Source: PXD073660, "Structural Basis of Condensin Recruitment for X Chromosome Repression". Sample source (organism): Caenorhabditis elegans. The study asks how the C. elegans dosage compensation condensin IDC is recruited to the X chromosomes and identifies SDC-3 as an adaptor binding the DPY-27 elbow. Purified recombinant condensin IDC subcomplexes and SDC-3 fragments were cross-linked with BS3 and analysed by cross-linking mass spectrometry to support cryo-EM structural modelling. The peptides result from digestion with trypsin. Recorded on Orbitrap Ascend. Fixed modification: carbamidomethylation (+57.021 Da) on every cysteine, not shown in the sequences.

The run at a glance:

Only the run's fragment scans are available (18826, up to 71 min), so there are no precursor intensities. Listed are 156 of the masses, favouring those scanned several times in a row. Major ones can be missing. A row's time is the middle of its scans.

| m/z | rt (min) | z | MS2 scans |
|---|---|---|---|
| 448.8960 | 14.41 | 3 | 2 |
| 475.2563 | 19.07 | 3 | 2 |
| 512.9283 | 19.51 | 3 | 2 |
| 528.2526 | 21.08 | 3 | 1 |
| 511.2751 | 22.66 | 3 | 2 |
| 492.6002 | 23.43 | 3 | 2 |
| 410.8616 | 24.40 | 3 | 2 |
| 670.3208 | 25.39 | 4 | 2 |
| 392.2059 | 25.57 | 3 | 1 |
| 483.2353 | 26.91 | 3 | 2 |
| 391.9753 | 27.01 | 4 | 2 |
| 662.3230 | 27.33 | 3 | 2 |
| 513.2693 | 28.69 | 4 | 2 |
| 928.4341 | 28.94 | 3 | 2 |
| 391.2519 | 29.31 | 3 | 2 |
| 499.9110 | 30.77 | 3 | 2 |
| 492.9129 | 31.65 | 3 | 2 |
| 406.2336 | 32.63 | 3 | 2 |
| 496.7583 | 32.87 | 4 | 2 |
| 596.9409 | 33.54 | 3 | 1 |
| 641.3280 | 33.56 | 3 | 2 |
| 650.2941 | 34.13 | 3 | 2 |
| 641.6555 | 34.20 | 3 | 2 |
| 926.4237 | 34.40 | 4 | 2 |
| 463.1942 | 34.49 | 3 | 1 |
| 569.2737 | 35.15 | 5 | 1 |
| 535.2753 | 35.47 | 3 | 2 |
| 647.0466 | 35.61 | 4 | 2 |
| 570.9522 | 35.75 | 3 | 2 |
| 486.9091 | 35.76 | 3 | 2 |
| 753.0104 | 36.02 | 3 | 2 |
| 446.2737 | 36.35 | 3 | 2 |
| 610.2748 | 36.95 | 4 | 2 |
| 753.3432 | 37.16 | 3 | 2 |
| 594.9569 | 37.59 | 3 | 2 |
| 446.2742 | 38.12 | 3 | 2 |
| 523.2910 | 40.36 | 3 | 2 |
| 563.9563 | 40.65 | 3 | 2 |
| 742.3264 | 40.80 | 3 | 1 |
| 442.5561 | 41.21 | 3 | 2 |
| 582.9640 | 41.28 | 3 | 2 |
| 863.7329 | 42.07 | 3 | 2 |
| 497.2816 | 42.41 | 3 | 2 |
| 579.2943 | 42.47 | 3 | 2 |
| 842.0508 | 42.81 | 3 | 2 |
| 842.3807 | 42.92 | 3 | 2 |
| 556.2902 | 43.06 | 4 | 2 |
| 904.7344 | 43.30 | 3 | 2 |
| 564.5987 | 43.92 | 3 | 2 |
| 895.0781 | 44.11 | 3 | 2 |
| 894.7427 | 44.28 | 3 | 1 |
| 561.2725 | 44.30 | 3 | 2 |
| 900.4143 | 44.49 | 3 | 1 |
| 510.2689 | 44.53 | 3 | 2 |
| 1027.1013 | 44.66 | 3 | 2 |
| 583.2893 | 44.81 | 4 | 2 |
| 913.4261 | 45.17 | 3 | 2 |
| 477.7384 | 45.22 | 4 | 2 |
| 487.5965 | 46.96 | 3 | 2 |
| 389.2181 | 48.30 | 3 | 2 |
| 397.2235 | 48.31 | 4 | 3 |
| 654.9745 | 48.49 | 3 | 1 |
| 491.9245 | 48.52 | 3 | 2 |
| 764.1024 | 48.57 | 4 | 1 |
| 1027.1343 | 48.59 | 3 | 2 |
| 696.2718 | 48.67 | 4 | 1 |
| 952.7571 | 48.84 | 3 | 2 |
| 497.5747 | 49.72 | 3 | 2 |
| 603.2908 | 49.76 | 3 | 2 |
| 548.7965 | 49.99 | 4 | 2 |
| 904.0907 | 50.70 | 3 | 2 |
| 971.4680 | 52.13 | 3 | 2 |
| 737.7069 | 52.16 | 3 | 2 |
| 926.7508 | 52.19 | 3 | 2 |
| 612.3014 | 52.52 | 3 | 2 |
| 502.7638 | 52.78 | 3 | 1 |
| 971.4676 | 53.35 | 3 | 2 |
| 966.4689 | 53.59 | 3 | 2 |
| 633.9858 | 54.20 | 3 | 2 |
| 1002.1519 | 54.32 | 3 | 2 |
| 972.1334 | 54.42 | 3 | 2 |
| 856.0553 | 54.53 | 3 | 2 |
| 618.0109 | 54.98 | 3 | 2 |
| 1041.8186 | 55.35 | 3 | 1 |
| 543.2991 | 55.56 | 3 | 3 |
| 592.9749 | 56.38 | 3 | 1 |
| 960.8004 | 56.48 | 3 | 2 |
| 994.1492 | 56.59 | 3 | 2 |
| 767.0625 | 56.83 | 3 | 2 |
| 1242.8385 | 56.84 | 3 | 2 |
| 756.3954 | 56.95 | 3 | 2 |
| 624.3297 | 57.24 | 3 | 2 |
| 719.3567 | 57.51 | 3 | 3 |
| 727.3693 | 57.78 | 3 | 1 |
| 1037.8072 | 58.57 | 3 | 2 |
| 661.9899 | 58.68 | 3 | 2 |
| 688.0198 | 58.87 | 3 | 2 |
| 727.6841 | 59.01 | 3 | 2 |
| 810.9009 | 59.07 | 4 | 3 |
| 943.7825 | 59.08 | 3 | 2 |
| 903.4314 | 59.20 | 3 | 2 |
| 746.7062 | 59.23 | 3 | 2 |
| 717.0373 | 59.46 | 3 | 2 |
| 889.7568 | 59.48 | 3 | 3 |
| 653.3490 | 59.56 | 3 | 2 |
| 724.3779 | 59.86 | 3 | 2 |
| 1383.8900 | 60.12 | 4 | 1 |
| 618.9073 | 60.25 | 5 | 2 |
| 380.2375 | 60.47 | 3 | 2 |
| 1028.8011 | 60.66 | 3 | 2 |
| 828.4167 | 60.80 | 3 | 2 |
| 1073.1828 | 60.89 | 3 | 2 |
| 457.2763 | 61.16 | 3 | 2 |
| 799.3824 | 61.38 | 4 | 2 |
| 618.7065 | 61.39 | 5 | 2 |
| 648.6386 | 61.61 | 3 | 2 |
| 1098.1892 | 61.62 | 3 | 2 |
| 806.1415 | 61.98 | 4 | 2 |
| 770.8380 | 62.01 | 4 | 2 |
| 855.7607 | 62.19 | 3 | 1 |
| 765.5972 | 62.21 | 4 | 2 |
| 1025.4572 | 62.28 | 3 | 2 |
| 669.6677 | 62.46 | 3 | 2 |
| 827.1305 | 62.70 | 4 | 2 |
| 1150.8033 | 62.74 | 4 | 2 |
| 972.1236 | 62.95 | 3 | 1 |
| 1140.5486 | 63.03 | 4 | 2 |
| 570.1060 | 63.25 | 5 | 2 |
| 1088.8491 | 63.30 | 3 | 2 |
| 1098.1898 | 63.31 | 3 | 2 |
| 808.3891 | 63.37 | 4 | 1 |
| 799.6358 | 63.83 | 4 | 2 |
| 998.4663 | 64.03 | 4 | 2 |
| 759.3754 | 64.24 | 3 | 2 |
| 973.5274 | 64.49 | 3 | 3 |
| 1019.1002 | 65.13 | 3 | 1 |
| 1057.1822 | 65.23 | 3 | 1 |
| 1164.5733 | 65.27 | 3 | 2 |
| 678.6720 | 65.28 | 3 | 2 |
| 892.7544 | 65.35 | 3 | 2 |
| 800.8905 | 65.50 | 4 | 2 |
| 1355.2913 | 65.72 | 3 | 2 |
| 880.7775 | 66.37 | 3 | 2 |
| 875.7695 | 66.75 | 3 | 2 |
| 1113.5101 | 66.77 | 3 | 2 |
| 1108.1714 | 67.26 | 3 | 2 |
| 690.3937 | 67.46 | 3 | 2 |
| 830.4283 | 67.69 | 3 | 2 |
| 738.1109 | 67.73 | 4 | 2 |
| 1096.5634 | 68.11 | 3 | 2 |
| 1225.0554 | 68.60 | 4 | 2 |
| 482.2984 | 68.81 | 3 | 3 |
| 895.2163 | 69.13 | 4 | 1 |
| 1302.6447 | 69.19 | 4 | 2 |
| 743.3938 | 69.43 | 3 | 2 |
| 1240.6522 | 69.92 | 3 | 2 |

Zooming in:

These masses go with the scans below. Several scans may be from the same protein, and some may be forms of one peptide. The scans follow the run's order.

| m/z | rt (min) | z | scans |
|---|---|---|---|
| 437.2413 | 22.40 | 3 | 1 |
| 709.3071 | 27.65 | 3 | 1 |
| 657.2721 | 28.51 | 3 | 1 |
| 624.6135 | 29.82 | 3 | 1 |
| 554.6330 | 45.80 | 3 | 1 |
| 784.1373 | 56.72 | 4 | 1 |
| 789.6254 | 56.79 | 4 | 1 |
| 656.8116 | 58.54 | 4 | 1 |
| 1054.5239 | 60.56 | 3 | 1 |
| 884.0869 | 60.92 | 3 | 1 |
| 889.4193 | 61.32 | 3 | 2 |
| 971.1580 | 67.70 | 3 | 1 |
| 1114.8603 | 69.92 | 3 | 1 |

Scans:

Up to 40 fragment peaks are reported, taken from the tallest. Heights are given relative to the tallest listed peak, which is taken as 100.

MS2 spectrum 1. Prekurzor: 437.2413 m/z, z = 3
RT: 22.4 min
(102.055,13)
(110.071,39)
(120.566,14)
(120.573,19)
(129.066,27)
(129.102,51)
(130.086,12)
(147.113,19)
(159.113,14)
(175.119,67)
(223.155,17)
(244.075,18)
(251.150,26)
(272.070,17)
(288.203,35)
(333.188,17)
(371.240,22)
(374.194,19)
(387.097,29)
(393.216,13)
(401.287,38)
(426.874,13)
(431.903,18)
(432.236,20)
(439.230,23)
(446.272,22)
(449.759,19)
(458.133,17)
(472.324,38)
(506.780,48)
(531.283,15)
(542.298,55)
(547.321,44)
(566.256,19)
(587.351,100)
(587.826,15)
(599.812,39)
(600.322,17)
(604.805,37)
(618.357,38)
Peaks accounted for: Imm-E 102.055, y1 175.119, y2 288.203, y3 401.287, y4 472.324, y5 587.351
First choice: (+26)-INEDPKDALLR - high
From: Kinesin-like protein (krp95, Q9GV92)

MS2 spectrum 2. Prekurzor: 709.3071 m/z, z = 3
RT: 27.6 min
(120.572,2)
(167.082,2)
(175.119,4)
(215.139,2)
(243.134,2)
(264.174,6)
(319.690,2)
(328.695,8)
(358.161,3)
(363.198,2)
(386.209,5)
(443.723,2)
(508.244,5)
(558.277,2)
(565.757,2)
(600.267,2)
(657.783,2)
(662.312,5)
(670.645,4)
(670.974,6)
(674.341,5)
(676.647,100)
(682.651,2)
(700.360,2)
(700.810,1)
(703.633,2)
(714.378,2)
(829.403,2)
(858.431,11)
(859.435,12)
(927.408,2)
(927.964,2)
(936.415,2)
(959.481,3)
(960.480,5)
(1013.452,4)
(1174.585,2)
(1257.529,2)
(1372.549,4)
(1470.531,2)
Peaks accounted for: y1 175.119, internal EL-CO 215.139, internal EL 243.134, y4++ 264.174, y5-H2O++ 319.690, y5++ 328.695, y6++ 386.209, y7++ 443.723, y8++ 508.244, y9++ 565.757, y10-H3PO4++ 600.267, y11-H3PO4++ 657.783, p-H3PO4+++ 676.647, p-NH3+++ 703.633, b6 714.378, b7 829.403, b16-H3PO4++ 927.408, y16-H3PO4++ 936.415, b9-H3PO4 1013.452, b11-H3PO4 1257.529, b12-H3PO4 1372.549, b12 1470.531
First choice: RELSVEDS(ph)DEDDEPVRR - very high
From: Chromosome condensation protein dpy-27 (dpy-27, P48996)

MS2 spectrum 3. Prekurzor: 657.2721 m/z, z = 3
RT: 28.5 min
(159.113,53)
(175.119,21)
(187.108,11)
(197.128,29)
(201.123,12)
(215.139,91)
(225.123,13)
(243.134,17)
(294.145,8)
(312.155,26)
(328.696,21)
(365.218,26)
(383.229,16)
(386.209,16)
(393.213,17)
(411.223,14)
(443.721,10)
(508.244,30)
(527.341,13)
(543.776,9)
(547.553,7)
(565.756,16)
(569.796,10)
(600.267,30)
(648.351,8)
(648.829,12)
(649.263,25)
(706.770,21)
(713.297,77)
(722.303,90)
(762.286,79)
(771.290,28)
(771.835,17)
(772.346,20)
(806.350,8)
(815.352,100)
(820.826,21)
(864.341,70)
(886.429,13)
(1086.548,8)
Against scan 2, the neutral mass is about 156.10 Da lighter. Recurring here: scan 2's y1, y5++, y6++, y7++, y8++ and y9++.
Peaks accounted for: internal SV-CO 159.113, y1 175.119, internal SV 187.108, internal PV 197.128, internal LS 201.123, a2 215.139, b2-H2O 225.123, b2 243.134, b3-H2O 312.155, y5++ 328.696, y6++ 386.209, b4-H2O 411.223, y7++ 443.721, y8++ 508.244, y4 527.341, y13+++ 547.553, y9++ 565.756, y10-H3PO4++ 600.267, y11++ 706.770, y12-H3PO4++ 722.303, y12-H2O++ 762.286, y12++ 771.290, y13-H3PO4++ 771.835, y14-H3PO4++ 815.352, y13++ 820.826, y14++ 864.341
First choice: ELSVEDS(ph)DEDDEPVRR - very high
From: Chromosome condensation protein dpy-27 (dpy-27, P48996)

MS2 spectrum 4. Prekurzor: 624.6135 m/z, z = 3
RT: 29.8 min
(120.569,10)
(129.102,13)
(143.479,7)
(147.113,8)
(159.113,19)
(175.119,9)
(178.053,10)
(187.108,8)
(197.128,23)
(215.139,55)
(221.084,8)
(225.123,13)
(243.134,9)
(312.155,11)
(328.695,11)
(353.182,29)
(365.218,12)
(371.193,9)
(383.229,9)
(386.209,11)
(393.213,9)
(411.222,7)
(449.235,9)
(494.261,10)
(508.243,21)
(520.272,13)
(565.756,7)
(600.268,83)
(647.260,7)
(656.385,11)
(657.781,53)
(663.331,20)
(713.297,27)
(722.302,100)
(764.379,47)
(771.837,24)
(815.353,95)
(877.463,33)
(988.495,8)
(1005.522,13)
Compared with scan 3, the neutral mass is about 97.98 Da lighter. Shared peaks include scan 3's b2, y1, y5++, y6++, y8++ and y9++. Moved by the same mass, divided by the ion's charge: scan 3's y11++ to 657.781, y12++ to 722.302, y13++ to 771.837, y14++ to 815.353.
Peaks accounted for: internal SV-CO 159.113, y1 175.119, internal SV 187.108, internal PV 197.128, a2 215.139, b2-H2O 225.123, b2 243.134, b3-H2O 312.155, y5++ 328.695, y6++ 386.209, b4-H2O 411.222, y8++ 508.243, y9++ 565.756, y10++ 600.268, y5 656.385, y11++ 657.781, y12-H2O++ 713.297, y12++ 722.302, y13++ 771.837, y14++ 815.353
First choice: ELSVEDS(-h2o)DEDDEPVRR - moderate; alternatively ELSVEDSD(-h2o)EDDEPVRR - very low
From: Chromosome condensation protein dpy-27 (dpy-27, P48996)

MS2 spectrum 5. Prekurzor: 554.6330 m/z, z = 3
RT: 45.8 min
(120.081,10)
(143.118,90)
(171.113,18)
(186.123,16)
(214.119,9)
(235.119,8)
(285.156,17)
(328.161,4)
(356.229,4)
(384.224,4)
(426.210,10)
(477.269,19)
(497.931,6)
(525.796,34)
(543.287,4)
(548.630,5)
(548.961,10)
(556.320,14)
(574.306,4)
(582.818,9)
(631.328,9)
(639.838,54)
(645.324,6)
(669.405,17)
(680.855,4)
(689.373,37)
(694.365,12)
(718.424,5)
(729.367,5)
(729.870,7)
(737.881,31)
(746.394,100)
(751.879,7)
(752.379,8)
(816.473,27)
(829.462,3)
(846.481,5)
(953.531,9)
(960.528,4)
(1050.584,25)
Peaks accounted for: nothing assigned
First choice: unassigned

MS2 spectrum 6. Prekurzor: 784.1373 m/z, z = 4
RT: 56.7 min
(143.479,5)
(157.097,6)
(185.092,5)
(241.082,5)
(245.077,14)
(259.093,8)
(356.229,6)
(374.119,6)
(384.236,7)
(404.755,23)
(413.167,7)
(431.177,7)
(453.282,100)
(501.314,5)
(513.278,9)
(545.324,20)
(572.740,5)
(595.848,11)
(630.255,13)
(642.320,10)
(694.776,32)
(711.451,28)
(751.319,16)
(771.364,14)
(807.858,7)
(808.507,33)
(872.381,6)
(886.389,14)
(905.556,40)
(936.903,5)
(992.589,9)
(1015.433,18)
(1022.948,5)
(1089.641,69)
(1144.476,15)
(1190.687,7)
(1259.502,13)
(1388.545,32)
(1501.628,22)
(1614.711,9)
Peaks accounted for: internal PS-CO 157.097, internal PS 185.092, internal EE-H2O 241.082, internal ED 245.077, internal EE 259.093, y6++ 356.229, internal EED 374.119, b3 384.236, y7++ 404.755, internal EEAT 431.177, y8++ 453.282, y4 501.314, b4 513.278, y10++ 545.324, b9++ 572.740, y11++ 595.848, b10++ 630.255, b5 642.320, b11++ 694.776, y6 711.451, b12++ 751.319, b6 771.364, b13++ 807.858, y7 808.507, b14++ 872.381, b7 886.389, y8 905.556, b15++ 936.903, y9 992.589, b8 1015.433, b17++ 1022.948, y10 1089.641, b9 1144.476, y11 1190.687, b10 1259.502, b11 1388.545, b12 1501.628, b13 1614.711
First choice: RQVEEEDEEDELIEEATPSPPPIVVQR - very high
From: Chromosome condensation protein dpy-27 (dpy-27, P48996)

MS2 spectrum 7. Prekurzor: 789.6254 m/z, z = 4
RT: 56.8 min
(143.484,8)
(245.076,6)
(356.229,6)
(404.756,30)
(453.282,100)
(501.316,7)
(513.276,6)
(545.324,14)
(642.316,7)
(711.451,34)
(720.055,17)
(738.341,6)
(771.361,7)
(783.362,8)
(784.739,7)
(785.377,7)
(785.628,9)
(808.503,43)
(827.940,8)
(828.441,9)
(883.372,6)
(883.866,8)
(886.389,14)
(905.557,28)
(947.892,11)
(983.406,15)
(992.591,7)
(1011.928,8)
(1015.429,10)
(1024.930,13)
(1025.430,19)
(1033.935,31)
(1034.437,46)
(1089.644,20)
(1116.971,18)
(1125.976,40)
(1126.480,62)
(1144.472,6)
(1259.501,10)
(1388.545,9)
Against scan 6, the neutral mass is about 21.95 Da heavier. Recurring here: that scan's y6++, y7, y7++, y8, y8++, y9, y10 and y10++. Moved by the same mass, divided by the ion's charge: scan 6's b14++ to 883.372, b15++ to 947.892, b17++ to 1033.935.
Peaks accounted for: internal ED 245.076, y6++ 356.229, y7++ 404.756, y8++ 453.282, y4 501.316, b4 513.276, y10++ 545.324, b5 642.316, y6 711.451, b6 771.361, p-NH3++++ 785.377, p-NH3++++ 13C 785.628, y7 808.503, y15++ 827.940, y15++ 13C 828.441, b14++ 883.372, b14++ 13C 883.866, b7 886.389, y8 905.557, b15++ 947.892, b16++ 983.406, y9 992.591, b8 1015.429, b17-H2O++ 1024.930, b17-NH3++ 1025.430, b17++ 1033.935, b17++ 13C 1034.437, y10 1089.644, b19-H2O++ 1116.971, b19++ 1125.976, b19++ 13C 1126.480, b9 1144.472, b10 1259.501, b11 1388.545
First choice: RQVEEEDEEDELIEEATPSPPPIVVQR, carrying a sodium ion in place of a proton (+21.982 Da) at an undetermined site - high
From: Chromosome condensation protein dpy-27 (dpy-27, P48996)

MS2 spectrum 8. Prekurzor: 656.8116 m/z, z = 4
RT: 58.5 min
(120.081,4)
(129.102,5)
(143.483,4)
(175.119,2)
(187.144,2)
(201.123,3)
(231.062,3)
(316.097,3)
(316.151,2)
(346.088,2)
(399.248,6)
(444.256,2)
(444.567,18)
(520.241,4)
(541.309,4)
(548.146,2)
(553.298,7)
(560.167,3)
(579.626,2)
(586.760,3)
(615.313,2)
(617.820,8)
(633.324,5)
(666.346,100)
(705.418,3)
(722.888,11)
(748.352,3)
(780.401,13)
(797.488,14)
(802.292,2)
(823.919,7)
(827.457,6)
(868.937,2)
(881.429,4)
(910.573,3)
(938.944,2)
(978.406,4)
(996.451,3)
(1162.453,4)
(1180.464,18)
Peaks accounted for: Imm-F 120.081, y1 175.119, b2 201.123, internal DD 231.062, b3 316.151, internal DDD 346.088, y4 444.256, y11+++ 444.567, b5 520.241, y5 541.309, y9++ 553.298, b6-H2O 615.313, y10++ 617.820, b6 633.324, y11++ 666.346, y12++ 722.888, b7 748.352, y13++ 780.401, y14++ 823.919, y7-NH3 827.457, y15++ 881.429, y16++ 938.944, b9 978.406, y17++ 996.451, b11-H2O 1162.453, b11 1180.464
First choice: LSDFGLDDDSDLPEFNRFPPATR - very high
From: Chromosome condensation protein dpy-27 (dpy-27, P48996)

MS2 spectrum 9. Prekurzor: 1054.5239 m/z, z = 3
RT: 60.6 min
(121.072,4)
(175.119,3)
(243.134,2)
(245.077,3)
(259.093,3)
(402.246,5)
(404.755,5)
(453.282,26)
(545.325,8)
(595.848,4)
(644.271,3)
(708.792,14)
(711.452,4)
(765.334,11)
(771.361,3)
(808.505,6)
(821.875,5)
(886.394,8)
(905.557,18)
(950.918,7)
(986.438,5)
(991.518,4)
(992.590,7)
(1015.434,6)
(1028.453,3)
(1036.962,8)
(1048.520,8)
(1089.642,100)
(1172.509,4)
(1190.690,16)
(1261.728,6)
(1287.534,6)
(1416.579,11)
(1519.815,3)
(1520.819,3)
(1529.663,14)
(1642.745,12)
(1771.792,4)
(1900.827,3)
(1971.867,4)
Relative to scan 6, the neutral mass is about 28.03 Da heavier. Shared peaks include scan 6's y7++, y8, y8++, y9, y10, y10++, y11 and y11++. Shifted by that mass, divided by the ion's charge: that scan's b9 to 1172.509, b10 to 1287.534, b10++ to 644.271, b11 to 1416.579, b11++ to 708.792.
Peaks accounted for: y1 175.119, internal EL 243.134, internal ED 245.077, internal EE 259.093, y3 402.246, y7++ 404.755, y8++ 453.282, y10++ 545.325, y11++ 595.848, b10++ 644.271, b11++ 708.792, y6 711.452, b12++ 765.334, y7 808.505, b13++ 821.875, b14++ 886.394, y8 905.557, b15++ 950.918, b16++ 986.438, y9 992.590, b17-NH3++ 1028.453, b17++ 1036.962, p-H2O+++ 1048.520, y10 1089.642, b9 1172.509, y11 1190.690, y12 1261.728, b10 1287.534, b11 1416.579, y14 1519.815, y14 13C 1520.819, b12 1529.663, b13 1642.745, b14 1771.792, b15 1900.827, b16 1971.867
First choice: (me2)-RQVEEEDEEDELIEEATPSPPPIVVQR - high
From: Chromosome condensation protein dpy-27 (dpy-27, P48996)

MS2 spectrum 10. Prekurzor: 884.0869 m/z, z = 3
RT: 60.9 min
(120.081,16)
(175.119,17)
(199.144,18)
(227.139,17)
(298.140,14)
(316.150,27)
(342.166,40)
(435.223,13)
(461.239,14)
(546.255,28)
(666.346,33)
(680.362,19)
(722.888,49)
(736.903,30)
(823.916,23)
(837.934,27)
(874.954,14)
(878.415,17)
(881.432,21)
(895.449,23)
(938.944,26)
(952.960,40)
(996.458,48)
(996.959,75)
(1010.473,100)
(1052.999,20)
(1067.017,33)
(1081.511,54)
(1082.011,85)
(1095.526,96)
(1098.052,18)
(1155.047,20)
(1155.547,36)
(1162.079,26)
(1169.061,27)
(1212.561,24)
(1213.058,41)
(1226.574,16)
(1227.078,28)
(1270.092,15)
Relative to scan 8, the neutral mass is about 26.02 Da heavier. The peaks in common include that scan's y1, y11++, y12++, y14++, y15++, y16++ and y17++. Shifted by that mass: scan 8's b2 to 227.139, b3 to 342.166, b5 to 546.255.
Peaks accounted for: Imm-F 120.081, y1 175.119, a2 199.144, b2 227.139, internal SDL-H2O 298.140, internal SDL 316.150, b3 342.166, b5 546.255, y11++ 666.346, y12++ 722.888, y14++ 823.916, p-NH3+++ 878.415, y15++ 881.432, y16++ 938.944, y17++ 996.458, y17++ 13C 996.959, y18++ 1052.999, y19++ 1081.511, y19++ 13C 1082.011, y20++ 1155.047, y20++ 13C 1155.547, y21++ 1212.561, y21++ 13C 1213.058
First choice: (+26)-LSDFGLDDDSDLPEFNRFPPATR - moderate
From: Chromosome condensation protein dpy-27 (dpy-27, P48996), if the peptide is right

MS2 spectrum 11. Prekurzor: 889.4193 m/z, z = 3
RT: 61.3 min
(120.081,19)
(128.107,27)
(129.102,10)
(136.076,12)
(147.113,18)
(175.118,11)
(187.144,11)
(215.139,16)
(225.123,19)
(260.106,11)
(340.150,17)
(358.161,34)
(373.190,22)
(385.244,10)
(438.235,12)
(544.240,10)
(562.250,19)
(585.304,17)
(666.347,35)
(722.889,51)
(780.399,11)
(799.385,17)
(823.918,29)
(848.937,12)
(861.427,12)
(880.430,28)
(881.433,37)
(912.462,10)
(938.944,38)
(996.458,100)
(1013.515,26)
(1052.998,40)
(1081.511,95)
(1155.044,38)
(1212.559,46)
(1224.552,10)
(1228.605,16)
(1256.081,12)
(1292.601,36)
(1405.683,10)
Relative to scan 8, this peptide measures about 42.02 Da heavier. Recurring here: that scan's y1, y11++, y12++, y13++, y14++, y15++, y16++ and y17++. Moved by the same mass: that scan's b3 to 358.161, b5 to 562.250.
Peaks accounted for: Imm-F 120.081, a1 128.107, y1 175.118, a2 215.139, b2-H2O 225.123, b3-H2O 340.150, b3 358.161, b5-H2O 544.240, b5 562.250, y11++ 666.347, y12++ 722.889, y13++ 780.399, y14++ 823.918, y15++ 881.433, y16++ 938.944, y17++ 996.458, y18++ 1052.998, y19++ 1081.511, y20++ 1155.044, y21++ 1212.559, y22++ 1256.081
First choice: (ac)-LSDFGLDDDSDLPEFNRFPPATR - moderate
From: Chromosome condensation protein dpy-27 (dpy-27, P48996), if the peptide is right

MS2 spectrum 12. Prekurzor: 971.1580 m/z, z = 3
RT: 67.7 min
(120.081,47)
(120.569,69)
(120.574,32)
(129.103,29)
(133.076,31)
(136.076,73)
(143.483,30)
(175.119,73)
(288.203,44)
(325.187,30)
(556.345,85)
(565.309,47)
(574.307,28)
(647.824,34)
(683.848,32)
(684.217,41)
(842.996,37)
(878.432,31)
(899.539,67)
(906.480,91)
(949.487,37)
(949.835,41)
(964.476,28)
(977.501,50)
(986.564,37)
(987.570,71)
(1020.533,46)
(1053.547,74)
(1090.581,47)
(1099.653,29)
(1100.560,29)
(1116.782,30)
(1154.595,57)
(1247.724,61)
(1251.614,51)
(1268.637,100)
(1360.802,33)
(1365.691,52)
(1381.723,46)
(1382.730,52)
Peaks accounted for: nothing assigned
First choice: unidentified

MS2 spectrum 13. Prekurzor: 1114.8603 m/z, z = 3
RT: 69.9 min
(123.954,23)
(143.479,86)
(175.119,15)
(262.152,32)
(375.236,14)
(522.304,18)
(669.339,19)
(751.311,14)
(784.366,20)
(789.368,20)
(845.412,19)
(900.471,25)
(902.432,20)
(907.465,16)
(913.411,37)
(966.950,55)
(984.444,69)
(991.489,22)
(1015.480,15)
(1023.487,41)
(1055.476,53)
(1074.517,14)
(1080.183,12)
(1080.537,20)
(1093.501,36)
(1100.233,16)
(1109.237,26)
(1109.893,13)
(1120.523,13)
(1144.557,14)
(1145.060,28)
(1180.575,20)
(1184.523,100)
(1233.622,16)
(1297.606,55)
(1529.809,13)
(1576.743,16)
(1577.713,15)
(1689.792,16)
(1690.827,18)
Peaks accounted for: y1 175.119, y2 262.152, y3 375.236, y4 522.304, y5 669.339, y6 784.366, b14++ 845.412, b15++ 902.432, y7 913.411, b16++ 966.950, y8 984.444, y9-CH4SO 991.489, b17++ 1023.487, y9 1055.476, y10-CH4SO 1120.523, b19++ 1144.557, b19++ 13C 1145.060, y10 1184.523, y11 1297.606, b14 1689.792
First choice: SMCSLVWRPSADIWNELIEAAEDM(ox)FISR - moderate

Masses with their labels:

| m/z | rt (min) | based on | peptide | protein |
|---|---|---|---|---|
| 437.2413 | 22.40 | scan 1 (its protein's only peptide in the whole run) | (+26)-INEDPKDALLR | krp95 (rests on one peptide) |
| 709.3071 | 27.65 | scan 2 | RELSVEDS(ph)DEDDEPVRR | dpy-27 |
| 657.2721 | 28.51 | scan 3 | ELSVEDS(ph)DEDDEPVRR | dpy-27 |
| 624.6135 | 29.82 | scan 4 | ELSVEDS(-h2o)DEDDEPVRR (site uncertain) | dpy-27 |
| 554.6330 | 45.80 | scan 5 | not assigned | - |
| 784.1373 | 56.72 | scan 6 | RQVEEEDEEDELIEEATPSPPPIVVQR | dpy-27 |
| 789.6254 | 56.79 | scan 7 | RQVEEEDEEDELIEEATPSPPPIVVQR + a sodium ion in place of a proton (+21.982 Da) (site open) | dpy-27 |
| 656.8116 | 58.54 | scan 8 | LSDFGLDDDSDLPEFNRFPPATR | dpy-27 |
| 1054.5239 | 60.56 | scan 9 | (me2)-RQVEEEDEEDELIEEATPSPPPIVVQR | dpy-27 |
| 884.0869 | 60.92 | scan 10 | (+26)-LSDFGLDDDSDLPEFNRFPPATR (uncertain) | dpy-27, if the peptide is right |
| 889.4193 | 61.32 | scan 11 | (ac)-LSDFGLDDDSDLPEFNRFPPATR (uncertain) | dpy-27, if the peptide is right |
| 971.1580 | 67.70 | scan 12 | not assigned | - |
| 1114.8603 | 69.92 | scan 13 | SMCSLVWRPSADIWNELIEAAEDM(ox)FISR (uncertain) | - |

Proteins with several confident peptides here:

- Scans 2, 3, 4, 6, 7, 8 and 9: 4 peptides of Chromosome condensation protein dpy-27 (dpy-27, P48996). These scans cover residues 1393-1432 and 1436-1462 of its 1469 residues. Scans 10 and 11 may belong here too.